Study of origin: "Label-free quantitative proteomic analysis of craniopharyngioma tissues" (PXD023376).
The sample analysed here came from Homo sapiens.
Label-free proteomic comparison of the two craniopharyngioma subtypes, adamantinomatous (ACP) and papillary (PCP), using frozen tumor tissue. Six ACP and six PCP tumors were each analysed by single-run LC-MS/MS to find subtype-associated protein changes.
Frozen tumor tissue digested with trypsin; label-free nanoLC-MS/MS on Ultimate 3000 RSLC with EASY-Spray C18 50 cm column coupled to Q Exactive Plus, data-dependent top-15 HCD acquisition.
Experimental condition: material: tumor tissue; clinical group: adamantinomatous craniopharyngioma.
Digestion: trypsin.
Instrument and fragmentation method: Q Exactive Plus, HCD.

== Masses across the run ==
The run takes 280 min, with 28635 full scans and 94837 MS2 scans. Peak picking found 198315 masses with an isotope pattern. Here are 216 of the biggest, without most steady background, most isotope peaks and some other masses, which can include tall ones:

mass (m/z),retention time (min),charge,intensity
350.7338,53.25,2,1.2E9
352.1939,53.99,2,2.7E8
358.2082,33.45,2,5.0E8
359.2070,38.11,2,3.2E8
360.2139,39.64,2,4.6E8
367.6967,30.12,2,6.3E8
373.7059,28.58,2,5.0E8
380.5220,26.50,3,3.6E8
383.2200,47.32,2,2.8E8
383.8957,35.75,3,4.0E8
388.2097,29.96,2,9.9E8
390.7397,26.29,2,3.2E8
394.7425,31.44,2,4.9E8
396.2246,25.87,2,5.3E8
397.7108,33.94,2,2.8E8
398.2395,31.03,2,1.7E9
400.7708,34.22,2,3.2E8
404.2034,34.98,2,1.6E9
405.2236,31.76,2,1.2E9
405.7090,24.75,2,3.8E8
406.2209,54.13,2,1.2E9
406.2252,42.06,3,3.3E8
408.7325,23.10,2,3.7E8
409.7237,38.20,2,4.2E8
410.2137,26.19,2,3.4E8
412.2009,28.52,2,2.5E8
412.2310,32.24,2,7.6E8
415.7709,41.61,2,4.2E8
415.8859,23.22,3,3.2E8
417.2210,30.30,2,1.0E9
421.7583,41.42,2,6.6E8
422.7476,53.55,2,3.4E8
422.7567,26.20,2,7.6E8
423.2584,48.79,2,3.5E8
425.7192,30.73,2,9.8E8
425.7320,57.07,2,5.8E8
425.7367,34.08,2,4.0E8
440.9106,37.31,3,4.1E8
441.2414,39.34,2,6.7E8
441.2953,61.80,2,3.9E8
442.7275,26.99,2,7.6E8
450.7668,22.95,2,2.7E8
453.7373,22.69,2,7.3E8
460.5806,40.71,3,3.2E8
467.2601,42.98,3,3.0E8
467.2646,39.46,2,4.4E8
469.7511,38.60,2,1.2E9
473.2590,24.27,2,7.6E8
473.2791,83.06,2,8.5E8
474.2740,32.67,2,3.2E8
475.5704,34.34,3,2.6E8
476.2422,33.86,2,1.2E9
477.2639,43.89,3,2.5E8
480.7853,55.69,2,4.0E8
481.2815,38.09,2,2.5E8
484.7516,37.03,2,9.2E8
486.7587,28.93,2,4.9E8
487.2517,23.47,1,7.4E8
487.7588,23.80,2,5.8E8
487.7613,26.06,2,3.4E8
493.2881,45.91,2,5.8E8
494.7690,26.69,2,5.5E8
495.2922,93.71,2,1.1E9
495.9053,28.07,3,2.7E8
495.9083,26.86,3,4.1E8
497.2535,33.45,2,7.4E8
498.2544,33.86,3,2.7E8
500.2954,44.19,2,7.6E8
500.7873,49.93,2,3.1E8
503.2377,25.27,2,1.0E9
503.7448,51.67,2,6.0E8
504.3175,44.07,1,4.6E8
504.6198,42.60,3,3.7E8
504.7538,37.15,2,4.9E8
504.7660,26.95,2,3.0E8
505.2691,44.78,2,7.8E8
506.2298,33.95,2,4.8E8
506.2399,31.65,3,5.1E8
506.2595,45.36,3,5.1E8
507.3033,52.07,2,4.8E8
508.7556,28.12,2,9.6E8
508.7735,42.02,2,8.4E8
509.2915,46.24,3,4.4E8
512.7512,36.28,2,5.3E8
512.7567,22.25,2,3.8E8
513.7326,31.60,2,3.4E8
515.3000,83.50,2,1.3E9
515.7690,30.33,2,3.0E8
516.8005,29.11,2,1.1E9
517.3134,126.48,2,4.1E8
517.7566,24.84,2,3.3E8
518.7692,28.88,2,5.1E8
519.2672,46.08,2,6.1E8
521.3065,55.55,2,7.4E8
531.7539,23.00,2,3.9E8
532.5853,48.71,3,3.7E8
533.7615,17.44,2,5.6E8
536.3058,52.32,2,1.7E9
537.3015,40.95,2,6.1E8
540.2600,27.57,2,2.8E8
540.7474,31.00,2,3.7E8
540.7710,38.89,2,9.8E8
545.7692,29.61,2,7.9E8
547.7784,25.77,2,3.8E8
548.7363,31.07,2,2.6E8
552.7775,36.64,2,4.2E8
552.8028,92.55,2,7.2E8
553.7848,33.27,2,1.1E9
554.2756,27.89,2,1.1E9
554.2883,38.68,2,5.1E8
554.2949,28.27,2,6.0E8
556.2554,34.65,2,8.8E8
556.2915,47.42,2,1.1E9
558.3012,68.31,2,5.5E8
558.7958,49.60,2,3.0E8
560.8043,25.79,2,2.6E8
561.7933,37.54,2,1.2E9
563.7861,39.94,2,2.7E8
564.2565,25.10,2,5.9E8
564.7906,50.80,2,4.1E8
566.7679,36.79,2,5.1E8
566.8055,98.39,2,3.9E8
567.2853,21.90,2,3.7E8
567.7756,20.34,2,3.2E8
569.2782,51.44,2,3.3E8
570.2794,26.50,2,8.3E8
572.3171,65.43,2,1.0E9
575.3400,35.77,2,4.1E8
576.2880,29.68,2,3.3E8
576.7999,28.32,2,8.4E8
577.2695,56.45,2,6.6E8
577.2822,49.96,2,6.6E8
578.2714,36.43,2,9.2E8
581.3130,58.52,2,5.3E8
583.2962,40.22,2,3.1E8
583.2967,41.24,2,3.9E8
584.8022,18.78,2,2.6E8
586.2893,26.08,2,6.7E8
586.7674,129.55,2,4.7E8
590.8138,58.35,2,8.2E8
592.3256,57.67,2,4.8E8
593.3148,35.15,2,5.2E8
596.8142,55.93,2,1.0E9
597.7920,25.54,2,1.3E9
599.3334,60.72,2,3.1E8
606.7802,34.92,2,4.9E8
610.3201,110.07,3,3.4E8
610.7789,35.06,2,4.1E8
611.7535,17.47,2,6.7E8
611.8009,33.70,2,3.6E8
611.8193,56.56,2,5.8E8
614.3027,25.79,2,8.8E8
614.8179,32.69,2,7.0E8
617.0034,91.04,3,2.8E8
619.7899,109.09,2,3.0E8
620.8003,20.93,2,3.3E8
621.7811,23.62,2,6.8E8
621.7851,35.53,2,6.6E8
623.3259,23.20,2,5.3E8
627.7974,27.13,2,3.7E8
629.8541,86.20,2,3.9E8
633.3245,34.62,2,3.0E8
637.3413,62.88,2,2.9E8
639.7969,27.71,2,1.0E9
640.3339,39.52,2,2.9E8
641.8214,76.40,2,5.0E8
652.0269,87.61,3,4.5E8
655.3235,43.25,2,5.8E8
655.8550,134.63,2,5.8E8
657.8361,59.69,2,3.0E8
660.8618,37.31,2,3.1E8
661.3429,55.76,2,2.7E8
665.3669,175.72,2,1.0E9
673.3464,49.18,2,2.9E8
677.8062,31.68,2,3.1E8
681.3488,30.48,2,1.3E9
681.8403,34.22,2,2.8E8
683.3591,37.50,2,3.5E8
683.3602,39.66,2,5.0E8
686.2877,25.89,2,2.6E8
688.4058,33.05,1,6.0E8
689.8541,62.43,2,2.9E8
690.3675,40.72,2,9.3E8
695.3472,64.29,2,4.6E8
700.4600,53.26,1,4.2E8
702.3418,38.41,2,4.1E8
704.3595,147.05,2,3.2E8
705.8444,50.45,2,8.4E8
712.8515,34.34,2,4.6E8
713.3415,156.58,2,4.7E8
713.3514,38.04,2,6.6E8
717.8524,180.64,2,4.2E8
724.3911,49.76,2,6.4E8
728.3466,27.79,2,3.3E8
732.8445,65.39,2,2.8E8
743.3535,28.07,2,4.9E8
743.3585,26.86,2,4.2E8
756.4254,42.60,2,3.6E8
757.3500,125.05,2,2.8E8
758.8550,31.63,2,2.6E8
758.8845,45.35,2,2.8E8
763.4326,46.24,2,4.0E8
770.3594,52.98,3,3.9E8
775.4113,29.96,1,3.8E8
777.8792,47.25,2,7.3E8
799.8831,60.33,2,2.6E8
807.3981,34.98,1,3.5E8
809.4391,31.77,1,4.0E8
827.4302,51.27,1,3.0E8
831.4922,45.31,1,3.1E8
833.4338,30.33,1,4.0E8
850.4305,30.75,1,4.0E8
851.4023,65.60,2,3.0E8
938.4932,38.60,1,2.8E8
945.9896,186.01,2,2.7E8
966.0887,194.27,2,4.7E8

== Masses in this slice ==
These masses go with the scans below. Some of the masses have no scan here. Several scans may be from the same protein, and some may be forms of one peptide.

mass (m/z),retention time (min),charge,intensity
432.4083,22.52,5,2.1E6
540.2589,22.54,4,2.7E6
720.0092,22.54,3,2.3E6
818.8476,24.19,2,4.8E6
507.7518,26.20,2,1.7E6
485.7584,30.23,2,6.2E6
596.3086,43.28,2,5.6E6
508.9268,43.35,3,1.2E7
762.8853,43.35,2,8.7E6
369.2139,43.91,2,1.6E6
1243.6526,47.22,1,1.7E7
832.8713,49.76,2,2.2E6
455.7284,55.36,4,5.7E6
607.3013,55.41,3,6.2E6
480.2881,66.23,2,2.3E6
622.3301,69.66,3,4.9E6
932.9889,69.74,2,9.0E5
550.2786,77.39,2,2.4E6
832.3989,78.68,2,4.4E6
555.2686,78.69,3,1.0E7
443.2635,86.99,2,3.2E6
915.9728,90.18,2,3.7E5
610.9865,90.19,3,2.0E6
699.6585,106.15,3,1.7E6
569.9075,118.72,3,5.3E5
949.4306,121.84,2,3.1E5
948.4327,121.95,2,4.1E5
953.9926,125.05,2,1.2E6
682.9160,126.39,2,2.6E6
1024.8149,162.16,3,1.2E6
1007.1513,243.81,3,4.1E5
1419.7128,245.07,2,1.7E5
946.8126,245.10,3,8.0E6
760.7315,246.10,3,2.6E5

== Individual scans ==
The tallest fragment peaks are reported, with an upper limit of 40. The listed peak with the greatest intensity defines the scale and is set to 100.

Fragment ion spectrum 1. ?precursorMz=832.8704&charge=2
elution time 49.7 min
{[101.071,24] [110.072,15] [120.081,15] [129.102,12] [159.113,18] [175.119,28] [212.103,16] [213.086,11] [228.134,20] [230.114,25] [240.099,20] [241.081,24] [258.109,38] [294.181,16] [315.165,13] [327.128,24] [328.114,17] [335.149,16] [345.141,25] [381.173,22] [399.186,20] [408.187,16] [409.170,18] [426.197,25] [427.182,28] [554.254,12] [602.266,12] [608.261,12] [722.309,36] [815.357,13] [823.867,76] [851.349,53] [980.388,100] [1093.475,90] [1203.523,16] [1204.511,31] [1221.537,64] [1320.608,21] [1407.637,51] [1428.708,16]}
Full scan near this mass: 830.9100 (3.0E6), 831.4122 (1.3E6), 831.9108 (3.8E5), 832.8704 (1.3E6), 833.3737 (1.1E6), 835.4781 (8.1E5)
Sequence: QESVQLEENC(cam)LC(cam)R, secure, 99%
Protein: Protein Wnt-6 (WNT6, Q9Y6F9)
Marked peaks:
- 980.388: y7
- 1093.475: y8
- 823.867: precursor-18^2
- 1221.537: y9
- 851.349: y6
- 1407.637: y11
- 258.109: b2
- 722.309: y5
- 1204.511: y9-17
- 427.182: b4-17
- 175.119: y1
- 345.141: b3
- 230.114: a2
- 426.197: b4-18
- 241.081: b2-17
- 101.071: a1
- 327.128: b3-18
- 1320.608: y10
- 240.099: b2-18
- 228.134: int(VQ)
- 328.114: b3-17
- 335.149: y2
- 1203.523: y9-18
- 315.165: int(SVQ)
- 554.254: b5-18
- 602.266: y9-18^2
- 608.261: y4

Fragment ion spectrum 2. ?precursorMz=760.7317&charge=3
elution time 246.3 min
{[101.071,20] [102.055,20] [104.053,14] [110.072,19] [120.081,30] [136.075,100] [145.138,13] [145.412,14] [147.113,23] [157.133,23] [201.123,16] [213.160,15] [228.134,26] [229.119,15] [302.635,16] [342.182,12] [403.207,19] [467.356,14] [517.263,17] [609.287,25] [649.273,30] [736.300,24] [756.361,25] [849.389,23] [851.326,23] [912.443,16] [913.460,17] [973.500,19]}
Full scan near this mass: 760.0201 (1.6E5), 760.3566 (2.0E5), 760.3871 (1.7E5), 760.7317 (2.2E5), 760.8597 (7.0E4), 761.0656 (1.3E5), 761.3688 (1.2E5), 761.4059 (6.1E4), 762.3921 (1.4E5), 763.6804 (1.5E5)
Sequence: unassigned

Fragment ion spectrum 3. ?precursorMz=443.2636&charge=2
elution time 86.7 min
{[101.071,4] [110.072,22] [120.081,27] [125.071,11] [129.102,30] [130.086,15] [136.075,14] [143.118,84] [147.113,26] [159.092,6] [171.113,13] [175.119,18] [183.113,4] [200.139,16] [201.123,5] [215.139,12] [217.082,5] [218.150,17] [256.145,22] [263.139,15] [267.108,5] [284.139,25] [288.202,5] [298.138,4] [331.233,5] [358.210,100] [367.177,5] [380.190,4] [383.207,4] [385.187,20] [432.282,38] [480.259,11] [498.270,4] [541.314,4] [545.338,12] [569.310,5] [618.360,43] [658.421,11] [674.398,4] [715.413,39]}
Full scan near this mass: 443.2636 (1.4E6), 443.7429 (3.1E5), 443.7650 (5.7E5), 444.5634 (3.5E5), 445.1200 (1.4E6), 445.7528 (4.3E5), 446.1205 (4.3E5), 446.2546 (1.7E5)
Sequence: GLPWTLAK, secure, 99%
Protein: Oxaloacetate tautomerase FAHD1, mitochondrial (FAHD1, Q6P587)
Marked peaks:
- 358.210: y6^2
- 143.118: a2
- 618.360: y5
- 715.413: y6
- 432.282: y4
- 129.102: y1-18
- 147.113: y1
- 284.139: int(PW)
- 256.145: int(PW-28)
- 385.187: int(PWT)
- 218.150: y2
- 200.139: y2-18
- 130.086: y1-17
- 171.113: b2
- 215.139: int(TL)
- 159.092: imm. W
- 367.177: int(PWT-18)
- 201.123: y2-17
- 569.310: int(PWTLA)
- 331.233: y3
- 498.270: int(LPWT)

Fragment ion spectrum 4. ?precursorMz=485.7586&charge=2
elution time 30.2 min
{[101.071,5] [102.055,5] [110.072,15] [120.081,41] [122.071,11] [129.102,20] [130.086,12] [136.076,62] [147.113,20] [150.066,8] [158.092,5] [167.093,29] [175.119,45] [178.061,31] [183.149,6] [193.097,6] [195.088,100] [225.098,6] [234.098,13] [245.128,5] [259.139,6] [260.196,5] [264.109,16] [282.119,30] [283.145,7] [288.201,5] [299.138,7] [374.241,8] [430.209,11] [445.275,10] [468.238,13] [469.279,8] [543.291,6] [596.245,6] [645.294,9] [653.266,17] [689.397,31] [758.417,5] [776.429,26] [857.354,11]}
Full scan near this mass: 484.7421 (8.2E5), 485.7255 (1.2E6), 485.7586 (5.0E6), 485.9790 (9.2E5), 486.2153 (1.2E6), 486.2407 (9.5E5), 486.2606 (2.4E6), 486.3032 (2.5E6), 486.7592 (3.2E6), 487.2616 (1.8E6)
Sequence: GHSPFANLK, secure, 99%
Protein: Inhibin beta A chain (INHBA, P08476)
Marked peaks:
- 195.088: b2
- 120.081: imm. F
- 689.397: y6
- 282.119: b3
- 167.093: a2
- 776.429: y7
- 147.113: y1
- 129.102: y1-18
- 264.109: b3-18
- 110.072: imm. H
- 130.086: y1-17
- 430.209: int(PFAN)
- 445.275: y4
- 374.241: y3
- 225.098: int(HS)
- 543.291: int(PFANL)
- 260.196: y2
- 245.128: int(PF)
- 758.417: y7-18

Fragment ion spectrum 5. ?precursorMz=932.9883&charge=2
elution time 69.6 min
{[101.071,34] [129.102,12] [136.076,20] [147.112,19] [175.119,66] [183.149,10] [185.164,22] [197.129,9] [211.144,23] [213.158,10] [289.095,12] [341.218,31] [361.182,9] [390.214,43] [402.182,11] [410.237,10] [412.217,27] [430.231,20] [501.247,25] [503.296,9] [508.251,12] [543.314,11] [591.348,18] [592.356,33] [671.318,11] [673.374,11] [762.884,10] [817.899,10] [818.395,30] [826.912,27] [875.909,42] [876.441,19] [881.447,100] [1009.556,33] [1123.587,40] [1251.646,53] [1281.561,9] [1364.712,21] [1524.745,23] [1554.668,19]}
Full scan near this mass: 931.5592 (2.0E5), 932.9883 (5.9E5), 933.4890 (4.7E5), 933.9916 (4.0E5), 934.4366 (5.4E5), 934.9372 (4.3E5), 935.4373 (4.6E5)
Sequence: LVQC(cam)IQNKPLYFADR, secure, 99%
Protein: Annexin A2 (ANXA2, P07355)
Marked peaks:
- 881.447: y7
- 175.119: y1
- 1251.646: y10
- 1123.587: y9
- 101.071: imm. Q
- 1009.556: y8
- 341.218: b3
- 818.395: y13-17^2
- 826.912: y13^2
- 501.247: b4
- 1524.745: y12
- 211.144: int(PL)
- 185.164: a2
- 1364.712: y11
- 136.076: imm. Y
- 876.441: y14^2
- 508.251: y4
- 289.095: int(QC(cam))
- 402.182: int(QC(cam)I)
- 671.318: y5
- 762.884: y12^2
- 213.158: b2
- 817.899: y13-18^2
- 183.149: int(PL-28)
- 361.182: y3

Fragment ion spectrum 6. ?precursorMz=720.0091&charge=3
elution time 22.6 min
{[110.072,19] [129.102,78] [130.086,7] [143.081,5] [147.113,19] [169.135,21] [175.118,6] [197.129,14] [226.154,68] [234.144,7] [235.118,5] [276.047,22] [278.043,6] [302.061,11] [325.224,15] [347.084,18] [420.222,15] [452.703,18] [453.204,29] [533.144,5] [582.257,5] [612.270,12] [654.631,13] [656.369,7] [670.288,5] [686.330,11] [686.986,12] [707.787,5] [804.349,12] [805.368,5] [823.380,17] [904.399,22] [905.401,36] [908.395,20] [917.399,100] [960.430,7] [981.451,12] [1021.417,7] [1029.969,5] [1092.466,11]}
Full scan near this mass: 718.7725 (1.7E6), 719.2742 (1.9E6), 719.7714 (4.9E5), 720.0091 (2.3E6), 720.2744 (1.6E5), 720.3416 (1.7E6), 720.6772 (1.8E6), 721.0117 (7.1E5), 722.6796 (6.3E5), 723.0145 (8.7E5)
Sequence: VPKPESGC(cam)TEIHHHEWSK, secure, 99%
Protein: Golgi-associated kinase 1B (GASK1B, Q6UWH4)
Marked peaks:
- 917.399: y15^2
- 129.102: y1-18
- 226.154: int(PK)
- 169.135: a2
- 908.395: y15-18^2
- 110.072: imm. H
- 147.113: y1
- 823.380: y6
- 325.224: b3
- 420.222: y3
- 197.129: b2
- 654.631: y16^3
- 686.986: y17^3
- 981.451: y16^2
- 804.349: y13^2
- 686.330: y5
- 130.086: y1-17
- 960.430: y7
- 234.144: y2
- 1029.969: y17^2
- 805.368: b14^2

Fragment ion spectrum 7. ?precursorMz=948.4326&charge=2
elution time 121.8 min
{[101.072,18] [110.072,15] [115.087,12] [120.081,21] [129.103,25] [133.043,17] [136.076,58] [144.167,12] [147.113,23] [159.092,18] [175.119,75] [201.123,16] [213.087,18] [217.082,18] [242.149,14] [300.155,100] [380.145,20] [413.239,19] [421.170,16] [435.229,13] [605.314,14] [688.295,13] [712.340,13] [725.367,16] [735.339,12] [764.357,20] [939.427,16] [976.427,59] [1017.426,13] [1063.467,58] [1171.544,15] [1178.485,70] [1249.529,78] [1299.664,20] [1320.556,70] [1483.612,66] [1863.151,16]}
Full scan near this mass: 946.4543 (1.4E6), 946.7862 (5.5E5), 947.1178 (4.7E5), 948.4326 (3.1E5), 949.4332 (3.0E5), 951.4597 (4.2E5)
Sequence: ADLLYAADSPDFC(cam)APNR, secure, 99%
Protein: Protein Wnt-6 (WNT6, Q9Y6F9)
Marked peaks:
- 300.155: b3
- 1249.529: y11
- 175.119: y1
- 1178.485: y10
- 1320.556: y12
- 1483.612: y13
- 976.427: y8
- 136.076: imm. Y
- 1063.467: y9
- 120.081: imm. F
- 764.357: y6
- 413.239: b4
- 213.087: int(PD)
- 133.043: imm. C(cam)
- 939.427: precursor-18^2
- 421.170: int(YAAD)

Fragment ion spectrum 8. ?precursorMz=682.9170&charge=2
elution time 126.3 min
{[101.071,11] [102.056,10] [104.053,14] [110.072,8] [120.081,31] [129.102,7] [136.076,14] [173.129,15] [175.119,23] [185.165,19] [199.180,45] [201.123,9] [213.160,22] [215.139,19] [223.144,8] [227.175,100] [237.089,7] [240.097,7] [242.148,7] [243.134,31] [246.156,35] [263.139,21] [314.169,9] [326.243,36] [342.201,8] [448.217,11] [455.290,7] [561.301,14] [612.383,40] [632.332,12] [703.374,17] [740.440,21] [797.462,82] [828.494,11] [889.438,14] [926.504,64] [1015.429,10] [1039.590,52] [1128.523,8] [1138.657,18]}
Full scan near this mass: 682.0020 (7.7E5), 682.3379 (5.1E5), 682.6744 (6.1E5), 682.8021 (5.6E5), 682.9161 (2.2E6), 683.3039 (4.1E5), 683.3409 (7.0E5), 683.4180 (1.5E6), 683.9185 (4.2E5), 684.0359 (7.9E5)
Sequence: LLVLEGGAPGAVLR, secure, 99%
Protein: Golgi-associated kinase 1B (GASK1B, Q6UWH4)
Marked peaks:
- 227.175: b2
- 797.462: y9
- 926.504: y10
- 1039.590: y11
- 199.180: a2
- 612.383: y6
- 326.243: b3
- 243.134: int(LE)
- 175.119: y1
- 213.160: int(LV)
- 740.440: y8
- 215.139: int(LE-28)
- 185.165: int(LV-28)
- 1138.657: y12
- 102.056: imm. E
- 342.201: int(VLE)
- 455.290: int(LVLE)

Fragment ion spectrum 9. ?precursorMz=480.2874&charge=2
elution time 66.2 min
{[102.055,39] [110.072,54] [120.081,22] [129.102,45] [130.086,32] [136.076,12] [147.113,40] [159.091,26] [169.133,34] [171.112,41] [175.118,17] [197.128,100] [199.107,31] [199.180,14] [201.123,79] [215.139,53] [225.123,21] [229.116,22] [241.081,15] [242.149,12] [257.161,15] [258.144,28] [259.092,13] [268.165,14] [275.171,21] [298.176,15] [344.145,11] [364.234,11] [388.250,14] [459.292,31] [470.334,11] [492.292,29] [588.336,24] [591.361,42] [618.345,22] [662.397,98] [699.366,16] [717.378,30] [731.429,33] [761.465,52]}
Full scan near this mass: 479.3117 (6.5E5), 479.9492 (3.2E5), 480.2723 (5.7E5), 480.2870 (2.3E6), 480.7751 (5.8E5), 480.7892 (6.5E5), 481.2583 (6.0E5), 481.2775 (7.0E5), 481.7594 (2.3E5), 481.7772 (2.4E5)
Sequence: TPVAVVFAR, secure, 99%
Protein: Protocadherin Fat 2 (FAT2, Q9NYQ8)
Marked peaks:
- 662.397: y6
- 761.465: y7
- 591.361: y5
- 171.112: a2
- 199.107: b2
- 492.292: y4
- 120.081: imm. F
- 175.118: y1
- 298.176: b3
- 268.165: int(PVA)

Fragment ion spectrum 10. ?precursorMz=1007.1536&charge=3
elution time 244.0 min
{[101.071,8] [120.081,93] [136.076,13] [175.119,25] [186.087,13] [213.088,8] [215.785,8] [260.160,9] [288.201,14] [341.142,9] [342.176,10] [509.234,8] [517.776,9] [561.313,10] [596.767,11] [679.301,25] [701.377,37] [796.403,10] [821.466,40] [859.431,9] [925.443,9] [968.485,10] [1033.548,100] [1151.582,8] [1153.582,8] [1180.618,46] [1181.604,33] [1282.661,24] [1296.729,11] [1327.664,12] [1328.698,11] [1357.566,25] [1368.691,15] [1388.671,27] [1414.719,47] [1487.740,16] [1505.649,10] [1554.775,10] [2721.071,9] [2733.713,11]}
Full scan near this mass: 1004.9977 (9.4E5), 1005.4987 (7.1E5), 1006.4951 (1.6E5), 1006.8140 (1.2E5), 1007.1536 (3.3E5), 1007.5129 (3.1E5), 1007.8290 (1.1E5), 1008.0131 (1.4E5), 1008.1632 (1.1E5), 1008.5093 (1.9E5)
Sequence: SSPRPDGVEDSTEFVSFFPDFLWTVR with an M+2 precursor, probable, 90%
Protein: Guanylate-binding protein 6 (GBP6, Q6ZN66)
Marked peaks:
- 1033.548: y8
- 120.081: imm. F
- 1414.719: y11
- 1180.618: y9
- 821.466: y6
- 175.119: y1
- 1357.566: b13
- 679.301: b13^2
- 1327.664: y10
- 561.313: y4
- 796.403: b8
- 925.443: b9
- 213.088: int(PD)

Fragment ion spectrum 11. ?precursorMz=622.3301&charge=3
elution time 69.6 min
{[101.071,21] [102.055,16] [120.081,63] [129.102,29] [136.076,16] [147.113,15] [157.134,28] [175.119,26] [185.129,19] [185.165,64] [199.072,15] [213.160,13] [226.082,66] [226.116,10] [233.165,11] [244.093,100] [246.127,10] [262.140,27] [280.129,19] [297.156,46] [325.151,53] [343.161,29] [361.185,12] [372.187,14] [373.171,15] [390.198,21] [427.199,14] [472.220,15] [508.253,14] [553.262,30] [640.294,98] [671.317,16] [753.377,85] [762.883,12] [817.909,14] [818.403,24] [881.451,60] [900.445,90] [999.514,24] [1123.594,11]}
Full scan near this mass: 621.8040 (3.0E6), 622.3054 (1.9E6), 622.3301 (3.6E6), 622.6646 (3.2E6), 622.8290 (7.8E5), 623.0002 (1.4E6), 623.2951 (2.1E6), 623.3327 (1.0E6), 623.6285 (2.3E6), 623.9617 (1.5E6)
The same neutral mass as scan 5, in a different charge state and at about the same time. Recurring here: scan 5's b2, y1, y3, y4, y5, y7, y9 and y12^2.
Sequence: LVQC(cam)IQNKPLYFADR, secure, 99%
Protein: Annexin A2 (ANXA2, P07355)
Marked peaks:
- 185.165: a2
- 120.081: imm. F
- 881.451: y7
- 175.119: y1
- 818.403: y13-17^2
- 101.071: imm. Q
- 136.076: imm. Y
- 671.317: y5
- 508.253: y4
- 817.909: y13-18^2
- 213.160: b2
- 361.185: y3
- 762.883: y12^2
- 1123.594: y9

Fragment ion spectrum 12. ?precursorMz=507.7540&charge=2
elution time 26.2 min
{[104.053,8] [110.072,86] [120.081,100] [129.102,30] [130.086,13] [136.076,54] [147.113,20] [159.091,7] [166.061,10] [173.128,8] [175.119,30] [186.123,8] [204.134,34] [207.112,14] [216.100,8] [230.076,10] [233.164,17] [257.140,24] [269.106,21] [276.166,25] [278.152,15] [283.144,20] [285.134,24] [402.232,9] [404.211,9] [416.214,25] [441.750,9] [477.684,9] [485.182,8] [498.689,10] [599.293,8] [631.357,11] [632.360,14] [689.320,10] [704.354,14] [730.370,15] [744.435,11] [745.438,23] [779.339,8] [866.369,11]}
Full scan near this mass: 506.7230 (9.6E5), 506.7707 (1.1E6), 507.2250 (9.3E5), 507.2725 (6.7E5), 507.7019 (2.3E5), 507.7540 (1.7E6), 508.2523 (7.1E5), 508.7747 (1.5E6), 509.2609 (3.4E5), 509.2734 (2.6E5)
Sequence: HFSVGAPDGK, probable, 90%
Protein: Protocadherin Fat 2 (FAT2, Q9NYQ8)
Marked peaks:
- 120.081: imm. F
- 110.072: imm. H
- 204.134: y2
- 129.102: y1-18
- 416.214: y4
- 285.134: b2
- 257.140: a2
- 147.113: y1
- 730.370: y8
- 130.086: y1-17
- 186.123: y2-18
- 599.293: b6

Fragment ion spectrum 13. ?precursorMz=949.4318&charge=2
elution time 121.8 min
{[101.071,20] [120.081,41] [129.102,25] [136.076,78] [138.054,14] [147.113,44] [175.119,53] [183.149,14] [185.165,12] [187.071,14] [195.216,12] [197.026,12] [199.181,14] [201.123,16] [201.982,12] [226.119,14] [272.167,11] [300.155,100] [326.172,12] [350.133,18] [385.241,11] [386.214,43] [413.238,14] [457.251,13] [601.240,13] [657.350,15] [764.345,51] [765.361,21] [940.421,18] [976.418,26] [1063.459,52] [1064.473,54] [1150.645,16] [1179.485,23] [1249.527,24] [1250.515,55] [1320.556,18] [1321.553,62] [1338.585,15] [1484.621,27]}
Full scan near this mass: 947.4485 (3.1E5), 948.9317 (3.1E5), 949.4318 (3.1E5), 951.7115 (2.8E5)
Sequence: ADLLYAADSPDFC(cam)APNR with an M+2 precursor, secure, 99%
Protein: Protein Wnt-6 (WNT6, Q9Y6F9)
Marked peaks:
- 300.155: b3
- 136.076: imm. Y
- 1321.553: y12 iso1
- 175.119: y1
- 1063.459: y9
- 764.345: y6
- 386.214: y3
- 120.081: imm. F
- 976.418: y8
- 1249.527: y11
- 1320.556: y12
- 187.071: b2
- 413.238: b4
- 457.251: y4
- 385.241: a4

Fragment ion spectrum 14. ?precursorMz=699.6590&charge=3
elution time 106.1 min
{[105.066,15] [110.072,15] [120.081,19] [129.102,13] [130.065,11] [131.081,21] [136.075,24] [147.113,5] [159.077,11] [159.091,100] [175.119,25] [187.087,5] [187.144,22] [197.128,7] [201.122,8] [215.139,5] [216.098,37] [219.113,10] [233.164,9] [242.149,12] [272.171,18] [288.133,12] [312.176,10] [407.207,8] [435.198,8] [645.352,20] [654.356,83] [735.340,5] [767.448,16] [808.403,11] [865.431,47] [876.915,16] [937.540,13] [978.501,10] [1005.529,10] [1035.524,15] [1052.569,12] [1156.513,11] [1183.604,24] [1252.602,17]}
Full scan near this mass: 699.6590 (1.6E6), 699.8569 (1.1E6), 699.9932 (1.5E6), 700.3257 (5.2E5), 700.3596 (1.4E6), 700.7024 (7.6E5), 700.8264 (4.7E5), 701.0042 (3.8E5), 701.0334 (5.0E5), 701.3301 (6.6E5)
Sequence: SAWGGEGSLGC(cam)GIGYGYLHR, secure, 99%
Protein: Golgi reassembly-stacking protein 2 (GORASP2, Q9H8Y8)
Marked peaks:
- 159.091: imm. W
- 865.431: y7
- 175.119: y1
- 136.075: imm. Y
- 131.081: a2
- 645.352: y5
- 1252.602: y11
- 876.915: y17^2
- 1035.524: y9
- 110.072: imm. H
- 159.077: b2
- 808.403: y6
- 312.176: y2
- 978.501: y8
- 201.122: int(SL)

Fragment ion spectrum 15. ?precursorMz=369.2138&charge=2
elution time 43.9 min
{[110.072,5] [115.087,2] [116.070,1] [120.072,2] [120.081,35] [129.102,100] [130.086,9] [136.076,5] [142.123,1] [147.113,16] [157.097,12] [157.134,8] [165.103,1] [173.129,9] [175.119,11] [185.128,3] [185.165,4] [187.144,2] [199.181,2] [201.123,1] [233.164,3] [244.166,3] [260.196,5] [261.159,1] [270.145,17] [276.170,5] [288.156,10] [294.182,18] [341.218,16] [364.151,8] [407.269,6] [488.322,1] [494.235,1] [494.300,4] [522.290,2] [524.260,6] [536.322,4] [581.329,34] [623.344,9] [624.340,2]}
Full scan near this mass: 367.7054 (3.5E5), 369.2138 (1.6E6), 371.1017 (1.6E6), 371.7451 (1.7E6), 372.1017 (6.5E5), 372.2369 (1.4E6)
Sequence: GVSSLFK, secure, 99%
Protein: Guanylate-binding protein 6 (GBP6, Q6ZN66)
Marked peaks:
- 129.102: a2
- 120.081: imm. F
- 581.329: y5
- 294.182: y2
- 270.145: int(SSL-18)
- 147.113: y1
- 157.097: b2
- 288.156: int(SSL)
- 130.086: y1-17
- 173.129: int(SL-28)
- 407.269: y3
- 276.170: y2-18
- 494.300: y4
- 233.164: int(LF-28)
- 261.159: int(LF)
- 201.123: int(SL)

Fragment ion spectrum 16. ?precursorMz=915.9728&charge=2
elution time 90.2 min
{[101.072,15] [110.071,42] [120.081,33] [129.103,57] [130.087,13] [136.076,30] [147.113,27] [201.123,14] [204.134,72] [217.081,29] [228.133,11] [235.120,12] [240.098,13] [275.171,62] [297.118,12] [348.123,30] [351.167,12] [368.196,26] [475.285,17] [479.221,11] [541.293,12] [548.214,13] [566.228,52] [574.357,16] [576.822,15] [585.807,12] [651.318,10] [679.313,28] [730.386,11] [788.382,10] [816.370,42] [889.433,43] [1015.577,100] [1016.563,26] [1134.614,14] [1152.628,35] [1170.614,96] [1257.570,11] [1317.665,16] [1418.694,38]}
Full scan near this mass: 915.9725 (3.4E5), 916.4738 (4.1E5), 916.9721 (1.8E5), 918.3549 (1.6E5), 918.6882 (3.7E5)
Sequence: SEMFAIHPTSGVVTVAGK, secure, 99%
Protein: Protocadherin Fat 2 (FAT2, Q9NYQ8)
Marked peaks:
- 1015.577: y11
- 204.134: y2
- 275.171: y3
- 129.103: y1-18
- 566.228: b5
- 816.370: b7
- 110.071: imm. H
- 1152.628: y12
- 120.081: imm. F
- 348.123: b3
- 217.081: b2
- 679.313: b6
- 147.113: y1
- 475.285: y5
- 574.357: y6
- 576.822: y12^2
- 201.123: int(VT)
- 130.087: y1-17
- 548.214: b5-18
- 235.120: int(HP)
- 228.133: int(VAG)
- 651.318: a6

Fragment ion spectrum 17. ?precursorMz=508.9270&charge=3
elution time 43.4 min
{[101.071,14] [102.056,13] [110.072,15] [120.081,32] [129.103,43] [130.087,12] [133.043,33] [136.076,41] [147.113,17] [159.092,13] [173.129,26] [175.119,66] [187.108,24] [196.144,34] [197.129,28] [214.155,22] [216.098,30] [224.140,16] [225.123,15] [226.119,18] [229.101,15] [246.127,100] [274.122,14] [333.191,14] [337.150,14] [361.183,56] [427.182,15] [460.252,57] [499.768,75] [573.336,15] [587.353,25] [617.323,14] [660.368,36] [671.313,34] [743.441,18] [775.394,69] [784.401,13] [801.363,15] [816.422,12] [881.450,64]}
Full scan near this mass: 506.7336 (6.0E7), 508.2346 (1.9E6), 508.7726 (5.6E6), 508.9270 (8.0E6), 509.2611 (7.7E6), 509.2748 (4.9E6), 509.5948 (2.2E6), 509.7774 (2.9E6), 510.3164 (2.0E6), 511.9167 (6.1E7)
Compared with scan 5, the neutral mass is about 340.20 Da lighter. The peaks in common include scan 5's y1, y3, y5 and y7.
Sequence: C(cam)IQNKPLYFADR, secure, 99%
Protein: Annexin A2 (ANXA2, P07355)
Marked peaks:
- 246.127: a2
- 175.119: y1
- 881.450: y7
- 361.183: y3
- 136.076: imm. Y
- 671.313: y5
- 133.043: a1
- 120.081: imm. F
- 617.323: y10-18^2
- 274.122: b2
- 101.071: imm. Q
- 784.401: y6

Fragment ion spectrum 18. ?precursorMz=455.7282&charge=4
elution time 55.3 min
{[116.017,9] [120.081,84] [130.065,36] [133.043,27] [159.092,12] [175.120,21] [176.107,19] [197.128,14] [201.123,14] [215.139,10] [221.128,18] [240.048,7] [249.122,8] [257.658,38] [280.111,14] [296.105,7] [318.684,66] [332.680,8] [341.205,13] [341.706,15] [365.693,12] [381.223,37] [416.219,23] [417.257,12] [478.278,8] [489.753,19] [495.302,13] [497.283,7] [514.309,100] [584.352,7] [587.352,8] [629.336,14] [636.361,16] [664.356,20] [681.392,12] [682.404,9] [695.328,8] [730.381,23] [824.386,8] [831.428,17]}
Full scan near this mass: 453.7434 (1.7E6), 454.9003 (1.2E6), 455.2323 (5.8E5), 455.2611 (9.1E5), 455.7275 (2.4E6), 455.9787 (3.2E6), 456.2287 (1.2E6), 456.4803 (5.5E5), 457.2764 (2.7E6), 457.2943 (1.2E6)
Sequence: ELRPWC(cam)FTTDPNKR, secure, 99%
Protein: Plasminogen (PLG, P00747)
Marked peaks:
- 514.309: y4
- 120.081: imm. F
- 257.658: y4^2
- 381.223: b3-18
- 133.043: imm. C(cam)
- 416.219: y7^2
- 730.381: y6
- 175.120: y1
- 664.356: b5-18
- 489.753: y8^2
- 221.128: int(FT-28)
- 831.428: y7
- 629.336: y5
- 417.257: y3
- 159.092: imm. W
- 365.693: y6^2
- 215.139: a2
- 249.122: int(FT)
- 478.278: b4-18
- 824.386: b6-18
- 332.680: b5-18^2
- 497.283: y4-17

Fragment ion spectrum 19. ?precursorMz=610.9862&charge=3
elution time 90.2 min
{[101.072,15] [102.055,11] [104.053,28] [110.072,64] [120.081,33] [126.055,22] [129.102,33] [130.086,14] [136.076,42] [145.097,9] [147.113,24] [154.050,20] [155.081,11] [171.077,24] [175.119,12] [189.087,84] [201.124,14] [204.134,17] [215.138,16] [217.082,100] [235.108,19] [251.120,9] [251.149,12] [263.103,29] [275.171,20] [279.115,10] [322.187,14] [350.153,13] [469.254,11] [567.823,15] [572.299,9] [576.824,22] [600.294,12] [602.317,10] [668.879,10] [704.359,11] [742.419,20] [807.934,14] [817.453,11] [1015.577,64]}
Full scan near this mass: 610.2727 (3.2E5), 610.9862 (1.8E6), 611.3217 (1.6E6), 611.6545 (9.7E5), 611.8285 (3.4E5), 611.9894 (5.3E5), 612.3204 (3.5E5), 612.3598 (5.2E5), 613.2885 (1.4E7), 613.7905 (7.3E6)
Same neutral mass as scan 16, in a different charge state and at about the same time. Recurring here: scan 16's b2, y1, y2, y3, y11 and y12^2.
Sequence: SEMFAIHPTSGVVTVAGK, probable, 90%
Protein: Protocadherin Fat 2 (FAT2, Q9NYQ8)
Marked peaks:
- 217.082: b2
- 189.087: a2
- 110.072: imm. H
- 1015.577: y11
- 120.081: imm. F
- 129.102: y1-18
- 104.053: imm. M
- 147.113: y1
- 576.824: y12^2
- 275.171: y3
- 742.419: y15^2
- 204.134: y2
- 567.823: y12-18^2
- 807.934: y16^2
- 130.086: y1-17
- 322.187: int(AIH)
- 201.124: int(VT)
- 350.153: int(MFA)
- 251.149: int(IH)
- 102.055: imm. E
- 469.254: int(FAIH)
- 668.879: y14^2
- 279.115: int(MF)
- 251.120: int(MF-28)

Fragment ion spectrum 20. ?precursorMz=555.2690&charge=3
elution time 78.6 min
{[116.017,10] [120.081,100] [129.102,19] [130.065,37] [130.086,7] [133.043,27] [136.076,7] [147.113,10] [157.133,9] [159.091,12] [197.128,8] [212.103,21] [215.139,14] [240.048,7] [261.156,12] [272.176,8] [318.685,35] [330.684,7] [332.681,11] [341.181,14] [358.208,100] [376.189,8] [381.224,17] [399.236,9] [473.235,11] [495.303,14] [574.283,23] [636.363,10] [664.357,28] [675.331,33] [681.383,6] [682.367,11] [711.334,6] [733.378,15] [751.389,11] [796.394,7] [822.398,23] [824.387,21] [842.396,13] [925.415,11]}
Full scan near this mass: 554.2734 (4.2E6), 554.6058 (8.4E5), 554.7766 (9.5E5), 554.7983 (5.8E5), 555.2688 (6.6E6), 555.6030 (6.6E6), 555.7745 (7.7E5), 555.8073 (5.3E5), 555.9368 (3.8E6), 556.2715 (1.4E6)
Relative to scan 18, this peptide measures about 156.10 Da lighter. Shifted by that mass: scan 18's y3 to 261.156 (y2 here), y4 to 358.208 (y3 here), y5 to 473.235 (y4 here), y6 to 574.283 (y5 here), y7 to 675.331 (y6 here).
Sequence: ELRPWC(cam)FTTDPNK, secure, 99%
Protein: Plasminogen (PLG, P00747)
Marked peaks:
- 358.208: y3
- 120.081: imm. F
- 675.331: y6
- 664.357: b5-18
- 133.043: imm. C(cam)
- 574.283: y5
- 822.398: y7
- 824.387: b6-18
- 212.103: int(PN)
- 129.102: y1-18
- 381.224: b3-18
- 215.139: a2
- 341.181: y3-17
- 842.396: b6
- 261.156: y2
- 159.091: imm. W
- 473.235: y4
- 682.367: b5
- 332.681: b5-18^2
- 147.113: y1
- 399.236: b3
- 130.086: y1-17
- 711.334: y11^2

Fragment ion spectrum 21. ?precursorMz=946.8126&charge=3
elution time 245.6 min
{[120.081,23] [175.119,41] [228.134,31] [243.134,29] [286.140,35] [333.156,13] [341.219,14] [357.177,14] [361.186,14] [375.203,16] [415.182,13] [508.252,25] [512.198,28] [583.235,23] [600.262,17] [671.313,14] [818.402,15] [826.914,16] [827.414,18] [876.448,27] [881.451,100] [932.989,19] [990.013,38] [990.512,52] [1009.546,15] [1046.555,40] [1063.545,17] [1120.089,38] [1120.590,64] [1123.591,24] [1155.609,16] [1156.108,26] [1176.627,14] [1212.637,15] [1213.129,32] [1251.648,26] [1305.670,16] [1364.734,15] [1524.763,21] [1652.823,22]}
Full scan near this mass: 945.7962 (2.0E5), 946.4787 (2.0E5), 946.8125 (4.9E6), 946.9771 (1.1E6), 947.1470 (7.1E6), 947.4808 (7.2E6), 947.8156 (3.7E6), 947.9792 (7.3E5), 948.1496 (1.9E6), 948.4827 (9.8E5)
Compared with scan 11, the neutral mass is about 973.45 Da heavier. The peaks in common include that scan's y1, y3, y4, y5, y7 and y9.
Sequence: GDLENAFLNLVQC(cam)IQNKPLYFADR, secure, 99%
Protein: Annexin A2 (ANXA2, P07355)
Marked peaks:
- 881.451: y7
- 1120.590: y18^2 iso1
- 990.512: y16^2 iso1
- 175.119: y1
- 1046.555: y17^2
- 990.013: y16^2
- 1120.089: y18^2
- 286.140: b3
- 1213.129: y20^2 iso1
- 228.134: int(LN)
- 243.134: int(LE)
- 512.198: b5-17
- 876.448: y14^2
- 1251.648: y10
- 1156.108: y19^2 iso1
- 508.252: y4
- 1123.591: y9
- 583.235: b6-17
- 120.081: imm. F
- 1652.823: y13
- 1524.763: y12
- 932.989: y15^2
- 827.414: y13^2 iso1
- 600.262: b6
- 1155.609: y19^2
- 826.914: y13^2
- 375.203: int(FLN)
- 818.402: y13-17^2
- 1212.637: y20^2
- 1009.546: y8
- 1364.734: y11
- 361.186: y3
- 357.177: int(LEN)
- 341.219: int(LNL)
- 671.313: y5
- 333.156: int(NAF)
- 415.182: b4

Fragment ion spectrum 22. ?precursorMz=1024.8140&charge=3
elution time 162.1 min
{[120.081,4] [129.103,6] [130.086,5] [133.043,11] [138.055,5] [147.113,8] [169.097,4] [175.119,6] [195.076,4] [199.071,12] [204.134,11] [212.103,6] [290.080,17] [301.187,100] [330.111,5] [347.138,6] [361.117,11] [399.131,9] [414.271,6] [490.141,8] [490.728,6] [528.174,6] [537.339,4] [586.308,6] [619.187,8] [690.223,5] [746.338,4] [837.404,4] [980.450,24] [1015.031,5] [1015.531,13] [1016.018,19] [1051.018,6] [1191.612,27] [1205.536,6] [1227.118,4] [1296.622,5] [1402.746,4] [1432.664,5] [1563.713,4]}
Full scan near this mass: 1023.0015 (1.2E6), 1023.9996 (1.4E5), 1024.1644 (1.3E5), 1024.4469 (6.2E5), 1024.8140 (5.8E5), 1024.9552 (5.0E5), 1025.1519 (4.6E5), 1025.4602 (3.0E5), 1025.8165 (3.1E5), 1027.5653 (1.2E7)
Sequence: C(cam)EAC(cam)HQFITGKVLEAGDKHYHPSC(cam)AR with an M+1 precursor, uncertain, 50%
Protein: Actin-binding LIM protein 1 (ABLIM1, O14639), if the peptide is right
Marked peaks:
- 290.080: b2
- 133.043: a1
- 361.117: b3
- 175.119: y1
- 120.081: imm. F
- 837.404: b14^2

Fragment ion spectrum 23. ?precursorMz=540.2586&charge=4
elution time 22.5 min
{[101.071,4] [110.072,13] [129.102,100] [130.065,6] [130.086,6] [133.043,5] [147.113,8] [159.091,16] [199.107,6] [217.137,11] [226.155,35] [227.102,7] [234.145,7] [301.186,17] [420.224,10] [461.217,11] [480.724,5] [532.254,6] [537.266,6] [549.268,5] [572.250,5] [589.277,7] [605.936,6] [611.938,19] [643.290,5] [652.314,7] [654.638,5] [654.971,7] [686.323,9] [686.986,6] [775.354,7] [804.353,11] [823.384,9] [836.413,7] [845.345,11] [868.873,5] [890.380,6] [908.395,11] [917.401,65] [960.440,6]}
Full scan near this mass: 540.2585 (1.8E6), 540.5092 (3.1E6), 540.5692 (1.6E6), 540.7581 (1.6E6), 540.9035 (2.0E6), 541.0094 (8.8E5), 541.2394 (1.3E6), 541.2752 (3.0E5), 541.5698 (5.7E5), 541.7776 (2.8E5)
Same neutral mass as scan 6, at another charge and at about the same time. The peaks in common include that scan's y3, y5, y6, y7, y13^2, y15^2, y16^3 and y17^3.
Sequence: VPKPESGC(cam)TEIHHHEWSK, secure, 99%
Protein: Golgi-associated kinase 1B (GASK1B, Q6UWH4)
Marked peaks:
- 129.102: y1-18
- 917.401: y15^2
- 611.938: y15^3
- 159.091: imm. W
- 110.072: imm. H
- 804.353: y13^2
- 908.395: y15-18^2
- 420.224: y3
- 823.384: y6
- 686.323: y5
- 147.113: y1
- 654.971: y16^3 iso1
- 234.145: y2
- 652.314: y10^2
- 227.102: int(PE)
- 960.440: y7
- 537.266: y8^2
- 686.986: y17^3
- 130.086: y1-17
- 199.107: int(PE-28)
- 133.043: imm. C(cam)
- 654.638: y16^3
- 480.724: y7^2
- 549.268: y4
- 868.873: y14^2
Likely also present: KPEC(cam)QSDWQC(cam)PGK (3+, m/z 540.57): b2 226.155, y3 301.186, y4 461.217, y5 589.277, b5 643.290, y6 775.354, b7 845.345, y7 890.380

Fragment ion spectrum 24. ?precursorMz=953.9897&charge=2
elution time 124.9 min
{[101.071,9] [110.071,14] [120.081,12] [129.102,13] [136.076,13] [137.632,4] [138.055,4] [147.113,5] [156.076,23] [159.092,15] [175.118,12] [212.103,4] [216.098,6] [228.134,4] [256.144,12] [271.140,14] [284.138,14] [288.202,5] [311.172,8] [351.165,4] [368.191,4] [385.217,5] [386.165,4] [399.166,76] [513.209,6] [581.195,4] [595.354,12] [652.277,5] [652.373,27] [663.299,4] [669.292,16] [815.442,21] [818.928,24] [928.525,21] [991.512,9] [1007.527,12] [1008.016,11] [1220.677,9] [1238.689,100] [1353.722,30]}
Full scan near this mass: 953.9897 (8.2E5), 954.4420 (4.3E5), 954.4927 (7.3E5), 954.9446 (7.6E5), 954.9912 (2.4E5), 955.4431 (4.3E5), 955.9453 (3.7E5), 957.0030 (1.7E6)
Sequence: VGNPWDPNVLYGPLHTK, secure, 99%
Protein: Alpha-aminoadipic semialdehyde dehydrogenase (ALDH7A1, P49419)
Marked peaks:
- 1238.689: y11
- 399.166: int(PWD)
- 1353.722: y12
- 652.373: y6
- 818.928: y14^2
- 815.442: y7
- 928.525: y8
- 669.292: b6
- 159.092: imm. W
- 110.071: imm. H
- 284.138: int(PW)
- 271.140: b3
- 136.076: imm. Y
- 129.102: a2
- 256.144: int(PW-28)
- 595.354: y5
- 1220.677: y11-18
- 311.172: int(PNV)
- 513.209: int(NPWD)
- 652.277: b6-17
- 385.217: y3
- 147.113: y1
- 351.165: b4-17
- 368.191: b4
- 212.103: int(NP)

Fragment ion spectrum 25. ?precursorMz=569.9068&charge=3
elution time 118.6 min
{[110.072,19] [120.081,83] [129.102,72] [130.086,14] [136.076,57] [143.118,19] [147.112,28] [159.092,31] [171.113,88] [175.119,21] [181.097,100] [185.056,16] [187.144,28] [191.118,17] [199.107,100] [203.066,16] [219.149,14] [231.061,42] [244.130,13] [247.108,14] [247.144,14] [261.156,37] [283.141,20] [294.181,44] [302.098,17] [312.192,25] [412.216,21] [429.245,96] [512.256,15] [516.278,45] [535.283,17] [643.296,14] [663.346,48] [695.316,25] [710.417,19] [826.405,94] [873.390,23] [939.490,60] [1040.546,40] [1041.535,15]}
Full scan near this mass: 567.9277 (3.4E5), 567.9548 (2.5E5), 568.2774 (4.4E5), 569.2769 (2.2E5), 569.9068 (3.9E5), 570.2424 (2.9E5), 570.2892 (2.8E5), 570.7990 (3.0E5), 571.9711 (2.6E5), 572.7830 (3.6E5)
Sequence: DDAFAEWTEMAHER, probable, 90%
Protein: Protein wntless homolog (WLS, Q5T9L3)
Marked peaks:
- 120.081: imm. F
- 231.061: b2
- 159.092: imm. W
- 873.390: y7
- 175.119: y1
- 110.072: imm. H
- 302.098: b3
- 203.066: a2
- 512.256: y4
- 643.296: y5

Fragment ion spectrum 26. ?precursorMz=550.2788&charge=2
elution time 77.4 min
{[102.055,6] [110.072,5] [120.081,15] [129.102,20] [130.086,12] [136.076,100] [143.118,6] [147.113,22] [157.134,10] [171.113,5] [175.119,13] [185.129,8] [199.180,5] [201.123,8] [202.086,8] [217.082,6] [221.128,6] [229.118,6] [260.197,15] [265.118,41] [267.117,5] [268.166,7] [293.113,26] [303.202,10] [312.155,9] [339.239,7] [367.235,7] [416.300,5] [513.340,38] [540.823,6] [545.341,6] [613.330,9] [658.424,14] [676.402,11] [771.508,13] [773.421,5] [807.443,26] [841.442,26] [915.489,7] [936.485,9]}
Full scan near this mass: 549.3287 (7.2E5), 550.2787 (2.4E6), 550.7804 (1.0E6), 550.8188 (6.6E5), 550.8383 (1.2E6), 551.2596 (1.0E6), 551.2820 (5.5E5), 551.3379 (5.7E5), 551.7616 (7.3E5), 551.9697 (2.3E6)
Sequence: YEMYPLGVK, secure, 99%
Protein: D-beta-hydroxybutyrate dehydrogenase, mitochondrial (BDH1, Q02338)
Marked peaks:
- 136.076: imm. Y
- 265.118: a2
- 513.340: y5
- 807.443: y7
- 293.113: b2
- 147.113: y1
- 129.102: y1-18
- 130.086: y1-17
- 676.402: y6
- 303.202: y3
- 936.485: y8
- 367.235: int(PLGV)
- 268.166: int(PLG)
- 102.055: imm. E
- 143.118: int(LG-28)
- 171.113: int(LG)

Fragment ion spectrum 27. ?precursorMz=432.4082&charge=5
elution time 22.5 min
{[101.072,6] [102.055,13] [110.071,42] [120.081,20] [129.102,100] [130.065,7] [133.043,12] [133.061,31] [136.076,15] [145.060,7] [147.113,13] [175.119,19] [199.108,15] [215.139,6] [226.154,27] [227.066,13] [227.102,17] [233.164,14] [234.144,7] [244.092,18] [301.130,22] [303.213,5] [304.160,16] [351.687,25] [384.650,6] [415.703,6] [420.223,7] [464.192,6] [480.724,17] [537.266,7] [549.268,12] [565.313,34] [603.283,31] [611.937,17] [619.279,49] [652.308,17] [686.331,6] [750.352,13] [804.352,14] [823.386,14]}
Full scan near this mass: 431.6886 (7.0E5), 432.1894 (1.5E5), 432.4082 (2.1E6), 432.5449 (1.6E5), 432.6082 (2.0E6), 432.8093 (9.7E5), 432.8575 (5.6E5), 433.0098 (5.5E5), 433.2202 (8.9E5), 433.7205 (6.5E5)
The same neutral mass as scan 23, at another charge and at about the same time. Recurring here: scan 23's y4, y5, y6, y7^2, y8^2, y10^2, y13^2 and y15^3.
Sequence: VPKPESGC(cam)TEIHHHEWSK, secure, 99%
Protein: Golgi-associated kinase 1B (GASK1B, Q6UWH4)
Marked peaks:
- 129.102: y1-18
- 110.071: imm. H
- 480.724: y7^2
- 652.308: y10^2
- 611.937: y15^3
- 823.386: y6
- 804.352: y13^2
- 147.113: y1
- 102.055: imm. E
- 133.043: imm. C(cam)
- 549.268: y4
- 537.266: y8^2
- 420.223: y3
- 234.144: y2
- 686.331: y5

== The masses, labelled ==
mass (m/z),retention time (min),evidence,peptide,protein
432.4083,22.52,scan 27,VPKPESGC(cam)TEIHHHEWSK,GASK1B
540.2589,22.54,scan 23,VPKPESGC(cam)TEIHHHEWSK,GASK1B
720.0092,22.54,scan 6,VPKPESGC(cam)TEIHHHEWSK,GASK1B
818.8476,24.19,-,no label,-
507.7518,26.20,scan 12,HFSVGAPDGK,FAT2
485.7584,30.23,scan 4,GHSPFANLK,INHBA
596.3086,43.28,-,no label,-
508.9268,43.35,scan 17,C(cam)IQNKPLYFADR,ANXA2
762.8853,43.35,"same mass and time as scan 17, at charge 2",C(cam)IQNKPLYFADR,ANXA2
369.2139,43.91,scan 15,GVSSLFK,GBP6
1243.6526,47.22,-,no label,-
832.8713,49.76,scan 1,QESVQLEENC(cam)LC(cam)R,WNT6
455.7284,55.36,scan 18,ELRPWC(cam)FTTDPNKR,PLG
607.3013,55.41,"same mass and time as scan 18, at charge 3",ELRPWC(cam)FTTDPNKR,PLG
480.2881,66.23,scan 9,TPVAVVFAR,FAT2
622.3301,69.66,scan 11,LVQC(cam)IQNKPLYFADR,ANXA2
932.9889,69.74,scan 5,LVQC(cam)IQNKPLYFADR,ANXA2
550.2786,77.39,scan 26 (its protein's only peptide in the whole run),YEMYPLGVK,BDH1 (rests on one peptide)
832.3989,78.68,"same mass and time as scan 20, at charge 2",ELRPWC(cam)FTTDPNK,PLG
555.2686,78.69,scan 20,ELRPWC(cam)FTTDPNK,PLG
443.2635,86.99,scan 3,GLPWTLAK,FAHD1
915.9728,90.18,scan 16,SEMFAIHPTSGVVTVAGK,FAT2
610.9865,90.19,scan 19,SEMFAIHPTSGVVTVAGK,FAT2
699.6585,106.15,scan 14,SAWGGEGSLGC(cam)GIGYGYLHR,GORASP2
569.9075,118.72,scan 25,DDAFAEWTEMAHER,WLS
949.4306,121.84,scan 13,ADLLYAADSPDFC(cam)APNR with an M+2 precursor,WNT6
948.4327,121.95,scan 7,ADLLYAADSPDFC(cam)APNR,WNT6
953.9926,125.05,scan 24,VGNPWDPNVLYGPLHTK,ALDH7A1
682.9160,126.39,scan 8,LLVLEGGAPGAVLR,GASK1B
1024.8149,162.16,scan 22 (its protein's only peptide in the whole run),C(cam)EAC(cam)HQFITGKVLEAGDKHYHPSC(cam)AR with an M+1 precursor (uncertain),"ABLIM1, if the peptide is right (rests on one peptide)"
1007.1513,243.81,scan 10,SSPRPDGVEDSTEFVSFFPDFLWTVR with an M+2 precursor,GBP6
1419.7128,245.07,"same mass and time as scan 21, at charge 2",GDLENAFLNLVQC(cam)IQNKPLYFADR,ANXA2
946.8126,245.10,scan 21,GDLENAFLNLVQC(cam)IQNKPLYFADR,ANXA2
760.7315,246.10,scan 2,no label,-

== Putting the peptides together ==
- Scans 1, 7 and 13: 2 peptides of Protein Wnt-6 (WNT6, Q9Y6F9). These scans cover residues 282-298 and 331-343 of its 365 residues.
- Scans 5, 11, 17 and 21: 3 peptides of Annexin A2 (ANXA2, P07355). These scans cover residues 250-273 of its 339 residues.
- Scans 6, 8, 23 and 27: 2 peptides of Golgi-associated kinase 1B (GASK1B, Q6UWH4). These scans cover residues 246-259 and 349-366 of its 519 residues.
- Scans 9, 12, 16 and 19: 3 peptides of Protocadherin Fat 2 (FAT2, Q9NYQ8). These scans cover residues 191-208, 3130-3138 and 3577-3586 of its 4349 residues.
- Scans 10 and 15: 2 peptides of Guanylate-binding protein 6 (GBP6, Q6ZN66). These scans cover residues 156-181 and 621-627 of its 633 residues.
- Scans 18 and 20: 2 peptides of Plasminogen (PLG, P00747). These scans cover residues 240-253 of its 810 residues.